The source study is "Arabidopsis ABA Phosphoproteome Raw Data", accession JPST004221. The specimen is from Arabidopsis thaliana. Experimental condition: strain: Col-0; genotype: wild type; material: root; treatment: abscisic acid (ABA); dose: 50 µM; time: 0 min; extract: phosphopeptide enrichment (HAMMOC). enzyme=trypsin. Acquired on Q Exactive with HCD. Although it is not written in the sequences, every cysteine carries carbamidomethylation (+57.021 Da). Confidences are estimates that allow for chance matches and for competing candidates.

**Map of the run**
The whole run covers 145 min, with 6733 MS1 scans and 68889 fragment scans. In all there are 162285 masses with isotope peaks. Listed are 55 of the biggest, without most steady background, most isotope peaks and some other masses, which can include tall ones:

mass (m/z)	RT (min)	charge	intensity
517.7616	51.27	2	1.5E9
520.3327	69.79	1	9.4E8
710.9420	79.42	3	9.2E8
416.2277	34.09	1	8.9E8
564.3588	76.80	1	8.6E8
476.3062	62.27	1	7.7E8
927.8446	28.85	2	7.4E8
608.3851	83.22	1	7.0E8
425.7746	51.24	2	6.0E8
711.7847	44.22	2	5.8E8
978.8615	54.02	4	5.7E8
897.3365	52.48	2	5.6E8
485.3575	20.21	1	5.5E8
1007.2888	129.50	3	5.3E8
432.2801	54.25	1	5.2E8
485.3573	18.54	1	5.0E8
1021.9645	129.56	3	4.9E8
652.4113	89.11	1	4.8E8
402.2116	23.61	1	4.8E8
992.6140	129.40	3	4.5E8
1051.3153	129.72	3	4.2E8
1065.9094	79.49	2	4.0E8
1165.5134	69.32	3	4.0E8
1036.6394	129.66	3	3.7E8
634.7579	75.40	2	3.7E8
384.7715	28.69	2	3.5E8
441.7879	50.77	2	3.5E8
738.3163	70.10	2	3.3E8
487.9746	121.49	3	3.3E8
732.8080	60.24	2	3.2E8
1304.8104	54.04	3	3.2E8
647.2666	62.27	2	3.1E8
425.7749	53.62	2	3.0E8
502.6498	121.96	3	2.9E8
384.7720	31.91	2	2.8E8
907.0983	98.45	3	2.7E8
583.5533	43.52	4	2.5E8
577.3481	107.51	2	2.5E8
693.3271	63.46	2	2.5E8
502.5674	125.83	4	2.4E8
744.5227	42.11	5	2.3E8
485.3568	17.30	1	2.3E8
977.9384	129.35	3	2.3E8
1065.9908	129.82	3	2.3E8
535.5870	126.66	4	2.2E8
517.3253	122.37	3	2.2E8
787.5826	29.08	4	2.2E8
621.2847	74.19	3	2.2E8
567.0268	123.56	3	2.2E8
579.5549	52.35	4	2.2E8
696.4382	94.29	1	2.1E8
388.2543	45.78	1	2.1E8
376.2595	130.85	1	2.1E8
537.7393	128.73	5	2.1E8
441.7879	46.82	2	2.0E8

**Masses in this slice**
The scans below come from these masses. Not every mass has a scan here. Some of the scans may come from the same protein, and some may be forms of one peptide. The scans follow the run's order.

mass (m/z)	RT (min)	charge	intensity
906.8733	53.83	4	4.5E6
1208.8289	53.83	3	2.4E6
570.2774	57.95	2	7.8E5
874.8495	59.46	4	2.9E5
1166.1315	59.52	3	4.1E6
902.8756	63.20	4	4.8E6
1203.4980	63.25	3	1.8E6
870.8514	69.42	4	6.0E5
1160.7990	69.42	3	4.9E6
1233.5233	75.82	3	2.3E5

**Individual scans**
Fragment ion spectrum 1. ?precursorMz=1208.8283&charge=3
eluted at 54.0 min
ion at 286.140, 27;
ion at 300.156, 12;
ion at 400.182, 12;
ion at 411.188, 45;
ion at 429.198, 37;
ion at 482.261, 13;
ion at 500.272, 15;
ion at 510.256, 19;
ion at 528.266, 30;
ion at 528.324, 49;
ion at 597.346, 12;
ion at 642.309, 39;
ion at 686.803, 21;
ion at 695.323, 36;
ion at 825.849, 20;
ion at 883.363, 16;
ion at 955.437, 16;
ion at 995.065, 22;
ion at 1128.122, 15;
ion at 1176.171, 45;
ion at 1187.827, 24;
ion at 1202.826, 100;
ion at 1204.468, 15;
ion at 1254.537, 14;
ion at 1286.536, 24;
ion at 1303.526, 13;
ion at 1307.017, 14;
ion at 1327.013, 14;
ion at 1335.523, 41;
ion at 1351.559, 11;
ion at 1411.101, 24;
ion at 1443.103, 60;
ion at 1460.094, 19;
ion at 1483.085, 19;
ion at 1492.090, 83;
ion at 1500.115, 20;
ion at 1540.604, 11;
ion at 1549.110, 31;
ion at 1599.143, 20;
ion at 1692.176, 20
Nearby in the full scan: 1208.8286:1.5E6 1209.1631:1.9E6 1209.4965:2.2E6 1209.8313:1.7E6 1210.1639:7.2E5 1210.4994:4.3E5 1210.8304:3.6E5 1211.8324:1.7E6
Call: EIGEVNPSEGPM(+15.99)GSESQDDYDNYERDS(+79.97)PQRK [probable, 90%]
Fragment assignments:
ion at 286.140, 27 int(GEV);
ion at 300.156, 12 b3;
ion at 400.182, 12 int(GEVN);
ion at 411.188, 45 b4-H2O;
ion at 429.198, 37 b4;
ion at 482.261, 13 unknown;
ion at 500.272, 15 a5;
ion at 510.256, 19 b5-H2O;
ion at 528.266, 30 b5;
ion at 528.324, 49 y4;
ion at 597.346, 12 y5-H3PO4;
ion at 642.309, 39 b6;
ion at 686.803, 21 y10 2+;
ion at 695.323, 36 y5;
ion at 825.849, 20 y12 2+;
ion at 883.363, 16 y13 2+;
ion at 955.437, 16 b9;
ion at 995.065, 22 unknown;
ion at 1128.122, 15 y29 3+;
ion at 1176.171, 45 parent-H3PO4 3+;
ion at 1187.827, 24 unknown;
ion at 1202.826, 100 parent-H2O 3+;
ion at 1204.468, 15 unknown;
ion at 1254.537, 14 unknown;
ion at 1286.536, 24 y22-H3PO4 2+;
ion at 1303.526, 13 y22-CH4SO 2+;
ion at 1307.017, 14 y21 2+;
ion at 1327.013, 14 y22-NH3 2+;
ion at 1335.523, 41 y22 2+;
ion at 1351.559, 11 unknown;
ion at 1411.101, 24 unknown;
ion at 1443.103, 60 y25-H3PO4 2+;
ion at 1460.094, 19 y25-CH4SO 2+;
ion at 1483.085, 19 y25-H2O 2+;
ion at 1492.090, 83 y25 2+;
ion at 1500.115, 20 unknown;
ion at 1540.604, 11 y26-NH3 2+;
ion at 1549.110, 31 unknown;
ion at 1599.143, 20 unknown;
ion at 1692.176, 20 unknown

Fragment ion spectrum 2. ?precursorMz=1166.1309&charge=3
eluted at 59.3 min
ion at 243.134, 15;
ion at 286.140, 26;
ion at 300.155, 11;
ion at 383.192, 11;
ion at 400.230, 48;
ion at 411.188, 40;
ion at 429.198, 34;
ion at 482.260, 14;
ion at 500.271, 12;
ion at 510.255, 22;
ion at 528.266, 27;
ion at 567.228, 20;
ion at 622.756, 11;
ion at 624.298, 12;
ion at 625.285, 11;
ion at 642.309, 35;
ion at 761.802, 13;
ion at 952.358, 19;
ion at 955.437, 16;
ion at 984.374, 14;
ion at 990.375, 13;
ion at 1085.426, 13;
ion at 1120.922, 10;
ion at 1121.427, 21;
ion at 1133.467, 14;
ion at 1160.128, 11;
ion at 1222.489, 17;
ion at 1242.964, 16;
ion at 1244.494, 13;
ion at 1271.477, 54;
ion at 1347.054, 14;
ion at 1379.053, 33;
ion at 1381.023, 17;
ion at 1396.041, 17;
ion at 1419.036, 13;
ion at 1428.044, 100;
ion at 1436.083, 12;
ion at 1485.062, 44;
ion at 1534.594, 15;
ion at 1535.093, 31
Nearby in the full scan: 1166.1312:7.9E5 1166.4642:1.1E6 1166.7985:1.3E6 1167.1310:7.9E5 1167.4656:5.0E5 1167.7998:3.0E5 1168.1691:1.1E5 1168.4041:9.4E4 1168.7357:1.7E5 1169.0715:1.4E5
Compared with scan 1, this peptide measures about 128.09 Da lighter. Shared peaks include scan 1's b3, b4, b5, b6 and b9. Moved by the same mass, divided by the ion's charge: that scan's y4 to 400.230 (y3 here), y5 to 567.228 (y4 here), y10 2+ to 622.756 (y9 2+ here), y12 2+ to 761.802 (y11 2+ here), y21 2+ to 1242.964 (y20 2+ here).
Call: EIGEVNPSEGPM(+15.99)GSESQDDYDNYERDS(+79.97)PQR [probable, 90%]
Fragment assignments:
ion at 243.134, 15 b2;
ion at 286.140, 26 int(GEV);
ion at 300.155, 11 b3;
ion at 383.192, 11 unknown;
ion at 400.230, 48 y3;
ion at 411.188, 40 b4-H2O;
ion at 429.198, 34 b4;
ion at 482.260, 14 unknown;
ion at 500.271, 12 a5;
ion at 510.255, 22 b5-H2O;
ion at 528.266, 27 b5;
ion at 567.228, 20 y4;
ion at 622.756, 11 y9 2+;
ion at 624.298, 12 b6-H2O;
ion at 625.285, 11 b6-NH3;
ion at 642.309, 35 b6;
ion at 761.802, 13 y11 2+;
ion at 952.358, 19 unknown;
ion at 955.437, 16 b9;
ion at 984.374, 14 y15 2+;
ion at 990.375, 13 unknown;
ion at 1085.426, 13 y28 3+;
ion at 1120.922, 10 y18 2+;
ion at 1121.427, 21 y18 2+ M+1;
ion at 1133.467, 14 parent-H3PO4 3+;
ion at 1160.128, 11 parent-H2O 3+;
ion at 1222.489, 17 y21-H3PO4 2+;
ion at 1242.964, 16 y20 2+;
ion at 1244.494, 13 unknown;
ion at 1271.477, 54 y21 2+;
ion at 1347.054, 14 unknown;
ion at 1379.053, 33 y24-H3PO4 2+;
ion at 1381.023, 17 unknown;
ion at 1396.041, 17 y24-CH4SO 2+;
ion at 1419.036, 13 y24-H2O 2+;
ion at 1428.044, 100 y24 2+;
ion at 1436.083, 12 y25-H3PO4 2+;
ion at 1485.062, 44 y25 2+;
ion at 1534.594, 15 y26 2+;
ion at 1535.093, 31 y26 2+ M+1

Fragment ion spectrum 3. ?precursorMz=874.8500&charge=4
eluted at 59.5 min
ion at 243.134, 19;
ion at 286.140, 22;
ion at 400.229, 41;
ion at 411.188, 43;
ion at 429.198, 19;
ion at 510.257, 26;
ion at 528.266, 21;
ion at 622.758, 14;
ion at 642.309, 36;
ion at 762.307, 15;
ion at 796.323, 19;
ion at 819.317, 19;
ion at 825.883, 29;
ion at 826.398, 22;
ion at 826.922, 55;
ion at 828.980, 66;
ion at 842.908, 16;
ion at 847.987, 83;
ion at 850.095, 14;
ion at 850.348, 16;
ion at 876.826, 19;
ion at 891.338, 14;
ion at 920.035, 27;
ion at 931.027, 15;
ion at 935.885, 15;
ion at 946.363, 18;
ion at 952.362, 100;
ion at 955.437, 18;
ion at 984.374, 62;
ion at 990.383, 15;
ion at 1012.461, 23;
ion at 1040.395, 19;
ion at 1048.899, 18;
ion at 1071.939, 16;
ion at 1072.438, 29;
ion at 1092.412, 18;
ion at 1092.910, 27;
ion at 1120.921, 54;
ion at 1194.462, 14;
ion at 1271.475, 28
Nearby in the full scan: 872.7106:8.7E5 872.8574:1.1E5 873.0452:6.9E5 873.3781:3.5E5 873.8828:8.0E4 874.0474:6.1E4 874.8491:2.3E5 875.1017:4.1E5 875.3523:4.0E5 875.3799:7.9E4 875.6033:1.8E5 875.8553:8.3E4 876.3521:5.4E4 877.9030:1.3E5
Same neutral mass as scan 2, in a different charge state and at about the same time. Recurring here: scan 2's b5, b6, b9, y3, y9 2+, y15 2+, y18 2+ and y21 2+.
Call: EIGEVNPSEGPM(+15.99)GSESQDDYDNYERDS(+79.97)PQR [possible, 55%] / EIGEVNPSEGPM(+15.99)GSESQDDYDNY(+79.97)ERDSPQR [possible, 40%]
Positional isomers that this scan does not fully resolve.
Fragment assignments, assuming the first:
ion at 243.134, 19 b2;
ion at 286.140, 22 int(GEV);
ion at 400.229, 41 y3;
ion at 411.188, 43 b4-H2O;
ion at 429.198, 19 b4;
ion at 510.257, 26 b5-H2O;
ion at 528.266, 21 b5;
ion at 622.758, 14 y9 2+;
ion at 642.309, 36 b6;
ion at 762.307, 15 unknown;
ion at 796.323, 19 unknown;
ion at 819.317, 19 y12 2+;
ion at 825.883, 29 unknown;
ion at 826.398, 22 b8;
ion at 826.922, 55 unknown;
ion at 828.980, 66 y20 3+;
ion at 842.908, 16 unknown;
ion at 847.987, 83 y21 3+;
ion at 850.095, 14 unknown;
ion at 850.348, 16 parent-H3PO4 4+;
ion at 876.826, 19 y13 2+;
ion at 891.338, 14 unknown;
ion at 920.035, 27 unknown;
ion at 931.027, 15 unknown;
ion at 935.885, 15 unknown;
ion at 946.363, 18 unknown;
ion at 952.362, 100 y24 3+;
ion at 955.437, 18 b9;
ion at 984.374, 62 y15 2+;
ion at 990.383, 15 y25 3+;
ion at 1012.461, 23 b10;
ion at 1040.395, 19 unknown;
ion at 1048.899, 18 y16 2+;
ion at 1071.939, 16 y18-H3PO4 2+;
ion at 1072.438, 29 y18-H3PO4 2+ M+1;
ion at 1092.412, 18 y17 2+;
ion at 1092.910, 27 y17 2+ M+1;
ion at 1120.921, 54 y18 2+;
ion at 1194.462, 14 unknown;
ion at 1271.475, 28 y21 2+

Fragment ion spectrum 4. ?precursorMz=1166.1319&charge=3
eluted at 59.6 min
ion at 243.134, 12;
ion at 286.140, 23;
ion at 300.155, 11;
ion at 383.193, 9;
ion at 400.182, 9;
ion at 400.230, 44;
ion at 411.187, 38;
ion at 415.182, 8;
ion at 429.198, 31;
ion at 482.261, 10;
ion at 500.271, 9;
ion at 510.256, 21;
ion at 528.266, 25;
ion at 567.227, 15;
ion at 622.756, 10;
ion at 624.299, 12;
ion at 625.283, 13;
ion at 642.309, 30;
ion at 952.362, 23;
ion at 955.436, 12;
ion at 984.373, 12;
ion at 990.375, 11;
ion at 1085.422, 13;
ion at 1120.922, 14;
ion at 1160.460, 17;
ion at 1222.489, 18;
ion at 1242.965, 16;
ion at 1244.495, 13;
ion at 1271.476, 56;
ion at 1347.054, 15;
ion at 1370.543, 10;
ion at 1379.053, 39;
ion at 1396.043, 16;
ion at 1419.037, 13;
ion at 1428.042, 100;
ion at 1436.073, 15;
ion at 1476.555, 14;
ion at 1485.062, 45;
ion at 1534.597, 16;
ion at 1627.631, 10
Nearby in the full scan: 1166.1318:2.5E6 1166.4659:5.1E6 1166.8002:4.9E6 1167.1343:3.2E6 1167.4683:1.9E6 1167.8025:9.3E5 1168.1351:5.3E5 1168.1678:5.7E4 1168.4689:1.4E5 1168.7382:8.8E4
The same precursor as scan 2 and at about the same time. Recurring here: scan 2's y15 2+, y18 2+, y20 2+, y21 2+, y24 2+, y25 2+, y26 2+ and y28 3+.
Call: EIGEVNPSEGPM(+15.99)GSESQDDYDNYERDS(+79.97)PQR [probable, 90%]
Fragment assignments:
ion at 243.134, 12 b2;
ion at 286.140, 23 int(GEV);
ion at 300.155, 11 b3;
ion at 383.193, 9 unknown;
ion at 400.182, 9 int(GEVN);
ion at 400.230, 44 y3;
ion at 411.187, 38 b4-H2O;
ion at 415.182, 8 unknown;
ion at 429.198, 31 b4;
ion at 482.261, 10 unknown;
ion at 500.271, 9 a5;
ion at 510.256, 21 b5-H2O;
ion at 528.266, 25 b5;
ion at 567.227, 15 y4;
ion at 622.756, 10 y9 2+;
ion at 624.299, 12 b6-H2O;
ion at 625.283, 13 b6-NH3;
ion at 642.309, 30 b6;
ion at 952.362, 23 unknown;
ion at 955.436, 12 b9;
ion at 984.373, 12 y15 2+;
ion at 990.375, 11 unknown;
ion at 1085.422, 13 y28 3+;
ion at 1120.922, 14 y18 2+;
ion at 1160.460, 17 parent-NH3 3+;
ion at 1222.489, 18 y21-H3PO4 2+;
ion at 1242.965, 16 y20 2+;
ion at 1244.495, 13 y9;
ion at 1271.476, 56 y21 2+;
ion at 1347.054, 15 unknown;
ion at 1370.543, 10 unknown;
ion at 1379.053, 39 y24-H3PO4 2+;
ion at 1396.043, 16 y24-CH4SO 2+;
ion at 1419.037, 13 y24-H2O 2+;
ion at 1428.042, 100 y24 2+;
ion at 1436.073, 15 y25-H3PO4 2+;
ion at 1476.555, 14 y25-NH3 2+;
ion at 1485.062, 45 y25 2+;
ion at 1534.597, 16 y26 2+;
ion at 1627.631, 10 y28 2+

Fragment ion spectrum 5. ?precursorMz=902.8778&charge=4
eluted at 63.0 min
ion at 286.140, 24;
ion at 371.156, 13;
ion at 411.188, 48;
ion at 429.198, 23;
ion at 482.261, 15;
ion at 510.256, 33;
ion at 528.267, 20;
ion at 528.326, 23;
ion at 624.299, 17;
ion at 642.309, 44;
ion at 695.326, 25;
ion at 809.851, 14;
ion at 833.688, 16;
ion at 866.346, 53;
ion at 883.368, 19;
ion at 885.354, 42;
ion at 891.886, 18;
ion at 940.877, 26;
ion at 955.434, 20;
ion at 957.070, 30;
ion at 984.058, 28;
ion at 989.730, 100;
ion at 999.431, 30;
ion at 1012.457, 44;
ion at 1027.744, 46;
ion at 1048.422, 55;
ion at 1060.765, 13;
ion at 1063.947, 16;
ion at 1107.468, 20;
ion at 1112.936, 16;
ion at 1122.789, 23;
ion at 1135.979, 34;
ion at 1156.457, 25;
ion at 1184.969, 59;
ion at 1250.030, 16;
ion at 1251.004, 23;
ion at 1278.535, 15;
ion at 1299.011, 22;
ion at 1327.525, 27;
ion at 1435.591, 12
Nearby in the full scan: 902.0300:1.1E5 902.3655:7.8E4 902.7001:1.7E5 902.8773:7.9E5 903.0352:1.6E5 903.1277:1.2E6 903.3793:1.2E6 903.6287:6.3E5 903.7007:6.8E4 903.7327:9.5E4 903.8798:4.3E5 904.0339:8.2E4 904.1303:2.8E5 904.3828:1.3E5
Against scan 1, this peptide measures about 15.98 Da lighter. Recurring here: that scan's b4, b5, b6, b9, y4, y5 and y13 2+. Shifted by that mass, divided by the ion's charge: that scan's y21 2+ to 1299.011, y22 2+ to 1327.525, y29 3+ to 1122.789.
Call: EIGEVNPSEGPMGSESQDDYDNYERDS(+79.97)PQRK [confident, 99%]
Fragment assignments:
ion at 286.140, 24 int(GEV);
ion at 371.156, 13 int(PSEG);
ion at 411.188, 48 b4-H2O;
ion at 429.198, 23 b4;
ion at 482.261, 15 unknown;
ion at 510.256, 33 b5-H2O;
ion at 528.267, 20 b5;
ion at 528.326, 23 y4;
ion at 624.299, 17 b6-H2O;
ion at 642.309, 44 b6;
ion at 695.326, 25 y5;
ion at 809.851, 14 unknown;
ion at 833.688, 16 unknown;
ion at 866.346, 53 y21 3+;
ion at 883.368, 19 y13 2+;
ion at 885.354, 42 y22 3+;
ion at 891.886, 18 y14-H3PO4 2+;
ion at 940.877, 26 y14 2+;
ion at 955.434, 20 b9;
ion at 957.070, 30 unknown;
ion at 984.058, 28 unknown;
ion at 989.730, 100 y25 3+;
ion at 999.431, 30 y16-H3PO4 2+;
ion at 1012.457, 44 b10;
ion at 1027.744, 46 y26 3+;
ion at 1048.422, 55 y16 2+;
ion at 1060.765, 13 y27 3+;
ion at 1063.947, 16 y17-H3PO4 2+;
ion at 1107.468, 20 y18-H3PO4 2+;
ion at 1112.936, 16 y17 2+;
ion at 1122.789, 23 y29 3+;
ion at 1135.979, 34 y19-H3PO4 2+;
ion at 1156.457, 25 y18 2+;
ion at 1184.969, 59 y19 2+;
ion at 1250.030, 16 y21-H3PO4 2+;
ion at 1251.004, 23 unknown;
ion at 1278.535, 15 y22-H3PO4 2+;
ion at 1299.011, 22 y21 2+;
ion at 1327.525, 27 y22 2+;
ion at 1435.591, 12 unknown

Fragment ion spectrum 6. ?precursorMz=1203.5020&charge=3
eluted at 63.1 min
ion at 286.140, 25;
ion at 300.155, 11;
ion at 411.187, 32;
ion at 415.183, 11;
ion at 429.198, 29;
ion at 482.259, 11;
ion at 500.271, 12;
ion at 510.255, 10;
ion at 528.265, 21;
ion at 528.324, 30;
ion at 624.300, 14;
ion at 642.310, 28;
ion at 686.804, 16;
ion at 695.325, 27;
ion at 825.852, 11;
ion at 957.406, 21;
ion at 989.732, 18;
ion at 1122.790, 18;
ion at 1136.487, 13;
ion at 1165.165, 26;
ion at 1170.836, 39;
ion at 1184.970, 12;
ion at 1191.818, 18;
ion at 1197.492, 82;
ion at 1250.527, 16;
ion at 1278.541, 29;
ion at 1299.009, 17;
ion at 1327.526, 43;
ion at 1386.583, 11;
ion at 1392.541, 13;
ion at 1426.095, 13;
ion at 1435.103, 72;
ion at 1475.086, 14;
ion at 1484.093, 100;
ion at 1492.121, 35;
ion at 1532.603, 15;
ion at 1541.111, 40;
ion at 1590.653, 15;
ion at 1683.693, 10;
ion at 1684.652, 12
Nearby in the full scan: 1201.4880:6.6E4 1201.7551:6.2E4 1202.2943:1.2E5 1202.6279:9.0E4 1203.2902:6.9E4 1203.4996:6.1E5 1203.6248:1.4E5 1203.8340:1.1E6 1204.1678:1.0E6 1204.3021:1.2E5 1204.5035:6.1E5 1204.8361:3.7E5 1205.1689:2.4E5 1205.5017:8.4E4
The same neutral mass as scan 5, at another charge and at about the same time. The peaks in common include scan 5's b5, b6, y4, y5, y19 2+, y21 2+, y22 2+ and y29 3+.
Call: EIGEVNPSEGPMGSESQDDYDNYERDS(+79.97)PQRK [probable, 90%]
Fragment assignments:
ion at 286.140, 25 int(GEV);
ion at 300.155, 11 b3;
ion at 411.187, 32 b4-H2O;
ion at 415.183, 11 unknown;
ion at 429.198, 29 b4;
ion at 482.259, 11 unknown;
ion at 500.271, 12 a5;
ion at 510.255, 10 b5-H2O;
ion at 528.265, 21 b5;
ion at 528.324, 30 y4;
ion at 624.300, 14 b6-H2O;
ion at 642.310, 28 b6;
ion at 686.804, 16 y10 2+;
ion at 695.325, 27 y5;
ion at 825.852, 11 y12 2+;
ion at 957.406, 21 unknown;
ion at 989.732, 18 unknown;
ion at 1122.790, 18 y29 3+;
ion at 1136.487, 13 unknown;
ion at 1165.165, 26 unknown;
ion at 1170.836, 39 parent-H3PO4 3+;
ion at 1184.970, 12 y19 2+;
ion at 1191.818, 18 unknown;
ion at 1197.492, 82 parent-H2O 3+;
ion at 1250.527, 16 unknown;
ion at 1278.541, 29 y22-H3PO4 2+;
ion at 1299.009, 17 y21 2+;
ion at 1327.526, 43 y22 2+;
ion at 1386.583, 11 y24-H3PO4 2+;
ion at 1392.541, 13 unknown;
ion at 1426.095, 13 unknown;
ion at 1435.103, 72 y25-H3PO4 2+;
ion at 1475.086, 14 y25-H2O 2+;
ion at 1484.093, 100 y25 2+;
ion at 1492.121, 35 b27-H3PO4 2+;
ion at 1532.603, 15 y26-NH3 2+;
ion at 1541.111, 40 b27 2+;
ion at 1590.653, 15 y27 2+;
ion at 1683.693, 10 y29 2+;
ion at 1684.652, 12 unknown

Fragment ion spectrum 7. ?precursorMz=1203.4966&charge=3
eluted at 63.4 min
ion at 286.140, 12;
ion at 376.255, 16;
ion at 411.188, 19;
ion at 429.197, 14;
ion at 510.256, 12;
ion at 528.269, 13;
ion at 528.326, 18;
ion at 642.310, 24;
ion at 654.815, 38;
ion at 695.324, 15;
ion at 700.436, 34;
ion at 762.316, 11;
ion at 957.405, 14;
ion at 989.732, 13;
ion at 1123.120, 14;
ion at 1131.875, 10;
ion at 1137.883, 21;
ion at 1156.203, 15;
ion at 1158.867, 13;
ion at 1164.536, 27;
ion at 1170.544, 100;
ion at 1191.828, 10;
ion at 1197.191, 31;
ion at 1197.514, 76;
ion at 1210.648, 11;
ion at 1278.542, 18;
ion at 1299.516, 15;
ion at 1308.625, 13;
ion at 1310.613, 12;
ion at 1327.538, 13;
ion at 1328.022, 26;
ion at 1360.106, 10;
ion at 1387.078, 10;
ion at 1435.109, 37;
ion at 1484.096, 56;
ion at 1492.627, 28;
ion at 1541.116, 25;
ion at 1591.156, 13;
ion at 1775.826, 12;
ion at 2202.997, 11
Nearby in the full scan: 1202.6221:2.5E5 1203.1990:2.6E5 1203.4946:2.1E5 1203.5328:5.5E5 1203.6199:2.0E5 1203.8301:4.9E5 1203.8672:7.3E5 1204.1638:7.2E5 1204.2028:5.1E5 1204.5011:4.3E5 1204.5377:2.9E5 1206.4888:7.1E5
Same neutral mass as scan 5, in a different charge state and at about the same time. Recurring here: that scan's b4, b5, b6, y4, y5 and y22 2+.
Call: EIGEVNPSEGPMGSESQDDYDNYERDS(+79.97)PQRK [possible, 55%] / something unlisted [possible, 45%]
Fragment assignments:
ion at 286.140, 12 int(GEV);
ion at 376.255, 16 unknown;
ion at 411.188, 19 b4-H2O;
ion at 429.197, 14 b4;
ion at 510.256, 12 b5-H2O;
ion at 528.269, 13 b5;
ion at 528.326, 18 y4;
ion at 642.310, 24 b6;
ion at 654.815, 38 unknown;
ion at 695.324, 15 y5;
ion at 700.436, 34 unknown;
ion at 762.316, 11 unknown;
ion at 957.405, 14 unknown;
ion at 989.732, 13 unknown;
ion at 1123.120, 14 unknown;
ion at 1131.875, 10 unknown;
ion at 1137.883, 21 unknown;
ion at 1156.203, 15 unknown;
ion at 1158.867, 13 unknown;
ion at 1164.536, 27 unknown;
ion at 1170.544, 100 unknown;
ion at 1191.828, 10 unknown;
ion at 1197.191, 31 unknown;
ion at 1197.514, 76 unknown;
ion at 1210.648, 11 unknown;
ion at 1278.542, 18 y22-H3PO4 2+;
ion at 1299.516, 15 unknown;
ion at 1308.625, 13 unknown;
ion at 1310.613, 12 unknown;
ion at 1327.538, 13 y22 2+;
ion at 1328.022, 26 unknown;
ion at 1360.106, 10 unknown;
ion at 1387.078, 10 unknown;
ion at 1435.109, 37 y25-H3PO4 2+;
ion at 1484.096, 56 y25 2+;
ion at 1492.627, 28 unknown;
ion at 1541.116, 25 y26 2+;
ion at 1591.156, 13 unknown;
ion at 1775.826, 12 unknown;
ion at 2202.997, 11 unknown

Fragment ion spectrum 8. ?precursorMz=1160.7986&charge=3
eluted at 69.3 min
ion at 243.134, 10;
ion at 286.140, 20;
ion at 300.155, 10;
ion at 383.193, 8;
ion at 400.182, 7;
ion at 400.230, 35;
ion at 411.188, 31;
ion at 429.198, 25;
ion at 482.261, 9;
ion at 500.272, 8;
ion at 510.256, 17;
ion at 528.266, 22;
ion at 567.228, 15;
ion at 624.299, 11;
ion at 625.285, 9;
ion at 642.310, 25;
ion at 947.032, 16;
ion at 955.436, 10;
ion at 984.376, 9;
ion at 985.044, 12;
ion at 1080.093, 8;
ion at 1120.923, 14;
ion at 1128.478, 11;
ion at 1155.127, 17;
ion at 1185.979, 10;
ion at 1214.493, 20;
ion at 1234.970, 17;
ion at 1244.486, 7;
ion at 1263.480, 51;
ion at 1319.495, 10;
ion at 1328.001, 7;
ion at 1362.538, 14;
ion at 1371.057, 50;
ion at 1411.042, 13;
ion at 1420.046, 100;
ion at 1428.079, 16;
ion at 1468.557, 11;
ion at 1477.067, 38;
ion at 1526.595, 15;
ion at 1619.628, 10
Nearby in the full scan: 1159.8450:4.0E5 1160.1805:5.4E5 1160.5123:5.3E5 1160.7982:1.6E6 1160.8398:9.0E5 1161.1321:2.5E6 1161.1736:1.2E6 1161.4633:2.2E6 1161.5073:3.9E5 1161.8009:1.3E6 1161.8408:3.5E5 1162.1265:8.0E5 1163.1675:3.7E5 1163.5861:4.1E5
Against scan 2, this peptide measures about 16.00 Da lighter. The peaks in common include scan 2's b4, b5, b6, b9, y3, y4, y15 2+ and y18 2+. Moved by the same mass, divided by the ion's charge: scan 2's y20 2+ to 1234.970, y21 2+ to 1263.480, y24 2+ to 1420.046, y25 2+ to 1477.067, y26 2+ to 1526.595.
Call: EIGEVNPSEGPMGSESQDDYDNYERDS(+79.97)PQR [probable, 85%] / something unlisted [unlikely, 15%]
Fragment assignments:
ion at 243.134, 10 b2;
ion at 286.140, 20 int(GEV);
ion at 300.155, 10 b3;
ion at 383.193, 8 unknown;
ion at 400.182, 7 int(GEVN);
ion at 400.230, 35 y3;
ion at 411.188, 31 b4-H2O;
ion at 429.198, 25 b4;
ion at 482.261, 9 unknown;
ion at 500.272, 8 a5;
ion at 510.256, 17 b5-H2O;
ion at 528.266, 22 b5;
ion at 567.228, 15 y4;
ion at 624.299, 11 b6-H2O;
ion at 625.285, 9 b6-NH3;
ion at 642.310, 25 b6;
ion at 947.032, 16 unknown;
ion at 955.436, 10 b9;
ion at 984.376, 9 y15 2+;
ion at 985.044, 12 unknown;
ion at 1080.093, 8 y28 3+;
ion at 1120.923, 14 y18 2+;
ion at 1128.478, 11 unknown;
ion at 1155.127, 17 parent-NH3 3+;
ion at 1185.979, 10 y20-H3PO4 2+;
ion at 1214.493, 20 y21-H3PO4 2+;
ion at 1234.970, 17 y20 2+;
ion at 1244.486, 7 unknown;
ion at 1263.480, 51 y21 2+;
ion at 1319.495, 10 y22-NH3 2+;
ion at 1328.001, 7 y22 2+;
ion at 1362.538, 14 unknown;
ion at 1371.057, 50 y24-H3PO4 2+;
ion at 1411.042, 13 y24-H2O 2+;
ion at 1420.046, 100 y24 2+;
ion at 1428.079, 16 y25-H3PO4 2+;
ion at 1468.557, 11 y25-NH3 2+;
ion at 1477.067, 38 y25 2+;
ion at 1526.595, 15 y26 2+;
ion at 1619.628, 10 y28 2+

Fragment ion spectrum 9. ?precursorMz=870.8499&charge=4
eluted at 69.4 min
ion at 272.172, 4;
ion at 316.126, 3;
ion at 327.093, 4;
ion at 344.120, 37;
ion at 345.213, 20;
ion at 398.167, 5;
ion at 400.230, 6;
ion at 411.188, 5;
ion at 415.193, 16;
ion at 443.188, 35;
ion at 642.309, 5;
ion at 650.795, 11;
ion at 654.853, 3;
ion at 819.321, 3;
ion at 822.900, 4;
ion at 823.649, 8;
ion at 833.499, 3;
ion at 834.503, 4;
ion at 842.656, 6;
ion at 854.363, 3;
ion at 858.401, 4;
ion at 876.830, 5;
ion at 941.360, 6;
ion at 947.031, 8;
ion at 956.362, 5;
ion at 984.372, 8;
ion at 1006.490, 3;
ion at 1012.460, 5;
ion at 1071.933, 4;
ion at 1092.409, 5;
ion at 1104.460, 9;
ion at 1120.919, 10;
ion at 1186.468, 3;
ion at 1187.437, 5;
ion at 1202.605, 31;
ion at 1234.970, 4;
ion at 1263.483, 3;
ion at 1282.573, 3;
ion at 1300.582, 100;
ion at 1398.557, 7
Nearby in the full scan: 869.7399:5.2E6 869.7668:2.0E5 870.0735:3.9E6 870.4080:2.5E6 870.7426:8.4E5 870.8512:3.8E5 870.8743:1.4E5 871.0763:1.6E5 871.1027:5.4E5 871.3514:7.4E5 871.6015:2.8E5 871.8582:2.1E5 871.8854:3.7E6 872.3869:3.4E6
Same neutral mass as scan 8, in a different charge state and at about the same time. Shared peaks include that scan's b6, y3, y15 2+, y18 2+, y20 2+ and y21 2+.
Call: EIGEVNPSEGPMGSESQDDYDNYERDS(+79.97)PQR [likely, 75%] / EIGEVNPSEGPMGSESQDDY(+79.97)DNYERDSPQR [unlikely, 10%] / EIGEVNPSEGPMGSESQDDYDNY(+79.97)ERDSPQR [unlikely, 5%]
Positional isomers that this scan does not fully resolve.
Fragment assignments, assuming the first:
ion at 272.172, 4 unknown;
ion at 316.126, 3 unknown;
ion at 327.093, 4 unknown;
ion at 344.120, 37 unknown;
ion at 345.213, 20 unknown;
ion at 398.167, 5 unknown;
ion at 400.230, 6 y3;
ion at 411.188, 5 b4-H2O;
ion at 415.193, 16 unknown;
ion at 443.188, 35 unknown;
ion at 642.309, 5 b6;
ion at 650.795, 11 unknown;
ion at 654.853, 3 unknown;
ion at 819.321, 3 y12 2+;
ion at 822.900, 4 unknown;
ion at 823.649, 8 y20 3+;
ion at 833.499, 3 unknown;
ion at 834.503, 4 unknown;
ion at 842.656, 6 y21 3+;
ion at 854.363, 3 unknown;
ion at 858.401, 4 unknown;
ion at 876.830, 5 y13 2+;
ion at 941.360, 6 unknown;
ion at 947.031, 8 y24 3+;
ion at 956.362, 5 unknown;
ion at 984.372, 8 y15 2+;
ion at 1006.490, 3 unknown;
ion at 1012.460, 5 b10;
ion at 1071.933, 4 y18-H3PO4 2+;
ion at 1092.409, 5 y17 2+;
ion at 1104.460, 9 unknown;
ion at 1120.919, 10 y18 2+;
ion at 1186.468, 3 unknown;
ion at 1187.437, 5 unknown;
ion at 1202.605, 31 unknown;
ion at 1234.970, 4 y20 2+;
ion at 1263.483, 3 y21 2+;
ion at 1282.573, 3 unknown;
ion at 1300.582, 100 unknown;
ion at 1398.557, 7 unknown

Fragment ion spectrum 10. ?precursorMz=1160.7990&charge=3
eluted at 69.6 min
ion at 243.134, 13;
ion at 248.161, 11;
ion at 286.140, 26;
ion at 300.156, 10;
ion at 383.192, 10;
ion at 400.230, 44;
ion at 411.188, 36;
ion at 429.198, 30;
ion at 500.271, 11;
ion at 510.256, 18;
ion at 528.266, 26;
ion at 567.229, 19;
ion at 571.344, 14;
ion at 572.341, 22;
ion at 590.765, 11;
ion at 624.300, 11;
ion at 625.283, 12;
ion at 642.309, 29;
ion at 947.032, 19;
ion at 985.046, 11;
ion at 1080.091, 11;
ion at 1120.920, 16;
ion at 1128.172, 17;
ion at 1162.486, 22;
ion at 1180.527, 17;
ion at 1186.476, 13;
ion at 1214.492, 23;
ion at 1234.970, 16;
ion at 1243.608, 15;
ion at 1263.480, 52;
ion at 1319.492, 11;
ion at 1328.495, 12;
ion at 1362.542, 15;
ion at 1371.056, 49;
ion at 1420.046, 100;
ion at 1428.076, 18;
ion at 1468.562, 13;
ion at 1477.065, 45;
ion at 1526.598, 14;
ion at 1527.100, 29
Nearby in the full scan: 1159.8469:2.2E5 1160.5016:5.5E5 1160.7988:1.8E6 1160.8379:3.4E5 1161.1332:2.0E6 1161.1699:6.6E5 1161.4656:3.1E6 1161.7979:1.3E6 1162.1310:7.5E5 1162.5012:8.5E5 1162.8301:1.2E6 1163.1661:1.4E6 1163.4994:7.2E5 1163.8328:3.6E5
Same precursor as scan 8 and at about the same time. Recurring here: that scan's y4, y18 2+, y20 2+, y21 2+, y24 2+, y25 2+, y26 2+ and y28 3+.
Call: EIGEVNPSEGPMGSESQDDYDNYERDS(+79.97)PQR [likely, 80%] / something unlisted [unlikely, 20%]
Fragment assignments:
ion at 243.134, 13 b2;
ion at 248.161, 11 unknown;
ion at 286.140, 26 int(GEV);
ion at 300.156, 10 b3;
ion at 383.192, 10 unknown;
ion at 400.230, 44 y3;
ion at 411.188, 36 b4-H2O;
ion at 429.198, 30 b4;
ion at 500.271, 11 a5;
ion at 510.256, 18 b5-H2O;
ion at 528.266, 26 b5;
ion at 567.229, 19 y4;
ion at 571.344, 14 unknown;
ion at 572.341, 22 unknown;
ion at 590.765, 11 unknown;
ion at 624.300, 11 b6-H2O;
ion at 625.283, 12 b6-NH3;
ion at 642.309, 29 b6;
ion at 947.032, 19 unknown;
ion at 985.046, 11 unknown;
ion at 1080.091, 11 y28 3+;
ion at 1120.920, 16 y18 2+;
ion at 1128.172, 17 unknown;
ion at 1162.486, 22 unknown;
ion at 1180.527, 17 unknown;
ion at 1186.476, 13 unknown;
ion at 1214.492, 23 y21-H3PO4 2+;
ion at 1234.970, 16 y20 2+;
ion at 1243.608, 15 unknown;
ion at 1263.480, 52 y21 2+;
ion at 1319.492, 11 y22-NH3 2+;
ion at 1328.495, 12 unknown;
ion at 1362.542, 15 unknown;
ion at 1371.056, 49 y24-H3PO4 2+;
ion at 1420.046, 100 y24 2+;
ion at 1428.076, 18 y25-H3PO4 2+;
ion at 1468.562, 13 y25-NH3 2+;
ion at 1477.065, 45 y25 2+;
ion at 1526.598, 14 y26 2+;
ion at 1527.100, 29 y26 2+ M+1

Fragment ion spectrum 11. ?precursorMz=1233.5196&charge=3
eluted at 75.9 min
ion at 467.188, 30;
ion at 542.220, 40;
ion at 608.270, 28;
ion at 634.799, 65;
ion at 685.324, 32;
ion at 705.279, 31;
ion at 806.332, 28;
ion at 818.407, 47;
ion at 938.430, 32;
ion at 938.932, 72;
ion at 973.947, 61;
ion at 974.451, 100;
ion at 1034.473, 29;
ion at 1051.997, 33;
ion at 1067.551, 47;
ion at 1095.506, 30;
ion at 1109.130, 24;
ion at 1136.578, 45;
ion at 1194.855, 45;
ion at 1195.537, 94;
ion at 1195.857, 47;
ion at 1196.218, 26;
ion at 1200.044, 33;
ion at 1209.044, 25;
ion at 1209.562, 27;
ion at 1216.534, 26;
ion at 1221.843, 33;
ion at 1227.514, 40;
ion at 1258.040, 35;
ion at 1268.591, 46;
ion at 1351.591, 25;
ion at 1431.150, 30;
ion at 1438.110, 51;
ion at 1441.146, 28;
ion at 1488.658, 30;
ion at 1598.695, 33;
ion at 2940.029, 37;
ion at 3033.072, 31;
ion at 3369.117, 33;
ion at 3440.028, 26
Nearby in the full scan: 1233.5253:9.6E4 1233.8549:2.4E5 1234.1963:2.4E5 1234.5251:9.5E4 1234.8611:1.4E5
Call: ESGTQGYTSSWS(+79.97)SASGVANTYQTPHSEPIAM(+15.99)ENK [possible, 50%] / ESGTQGYTSSWSS(+79.97)ASGVANTYQTPHSEPIAM(+15.99)ENK [unlikely, 35%] / something unlisted [unlikely, 15%]
Positional isomers that this scan does not fully resolve.
Fragment assignments, assuming the first:
ion at 467.188, 30 unknown;
ion at 542.220, 40 b6-H2O;
ion at 608.270, 28 y5;
ion at 634.799, 65 y11 2+;
ion at 685.324, 32 y12 2+;
ion at 705.279, 31 b7-H2O;
ion at 806.332, 28 b8-H2O;
ion at 818.407, 47 y7;
ion at 938.430, 32 y16 2+;
ion at 938.932, 72 y16 2+ M+1;
ion at 973.947, 61 y17 2+;
ion at 974.451, 100 y17 2+ M+1;
ion at 1034.473, 29 y9;
ion at 1051.997, 33 y19 2+;
ion at 1067.551, 47 unknown;
ion at 1095.506, 30 y20 2+;
ion at 1109.130, 24 unknown;
ion at 1136.578, 45 unknown;
ion at 1194.855, 45 unknown;
ion at 1195.537, 94 unknown;
ion at 1195.857, 47 unknown;
ion at 1196.218, 26 unknown;
ion at 1200.044, 33 unknown;
ion at 1209.044, 25 y23-H3PO4 2+;
ion at 1209.562, 27 unknown;
ion at 1216.534, 26 unknown;
ion at 1221.843, 33 unknown;
ion at 1227.514, 40 parent-H2O 3+;
ion at 1258.040, 35 y23 2+;
ion at 1268.591, 46 y11;
ion at 1351.591, 25 unknown;
ion at 1431.150, 30 unknown;
ion at 1438.110, 51 y26 2+;
ion at 1441.146, 28 unknown;
ion at 1488.658, 30 unknown;
ion at 1598.695, 33 unknown;
ion at 2940.029, 37 unknown;
ion at 3033.072, 31 unknown;
ion at 3369.117, 33 unknown;
ion at 3440.028, 26 unknown

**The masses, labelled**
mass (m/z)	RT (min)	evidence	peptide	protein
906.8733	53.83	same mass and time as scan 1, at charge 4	EIGEVNPSEGPM(+15.99)GSESQDDYDNYERDS(+79.97)PQRK	SWAP1
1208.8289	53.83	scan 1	EIGEVNPSEGPM(+15.99)GSESQDDYDNYERDS(+79.97)PQRK	SWAP1
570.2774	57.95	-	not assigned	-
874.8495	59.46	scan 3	EIGEVNPSEGPM(+15.99)GSESQDDYDNYERDS(+79.97)PQR (site uncertain)	SWAP1
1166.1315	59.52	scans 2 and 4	EIGEVNPSEGPM(+15.99)GSESQDDYDNYERDS(+79.97)PQR	SWAP1
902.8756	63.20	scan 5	EIGEVNPSEGPMGSESQDDYDNYERDS(+79.97)PQRK	SWAP1
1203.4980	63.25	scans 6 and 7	EIGEVNPSEGPMGSESQDDYDNYERDS(+79.97)PQRK	SWAP1
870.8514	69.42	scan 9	EIGEVNPSEGPMGSESQDDYDNYERDS(+79.97)PQR (site uncertain)	SWAP1
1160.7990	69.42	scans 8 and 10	EIGEVNPSEGPMGSESQDDYDNYERDS(+79.97)PQR	SWAP1
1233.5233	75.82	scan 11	ESGTQGYTSSWS(+79.97)SASGVANTYQTPHSEPIAM(+15.99)ENK (site uncertain)	a variant or close relative of F15D2.28

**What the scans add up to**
- Scans 1, 2, 3, 4, 5, 6, 8 and 9: 2 peptides of SUPPRESSOR-OF-WHITE-APRICOT/SURP RNA-binding domain containing protein 1 (SWAP1, O49570). These scans cover residues 546-576 of its 650 residues. Scans 7 and 10 may belong here too.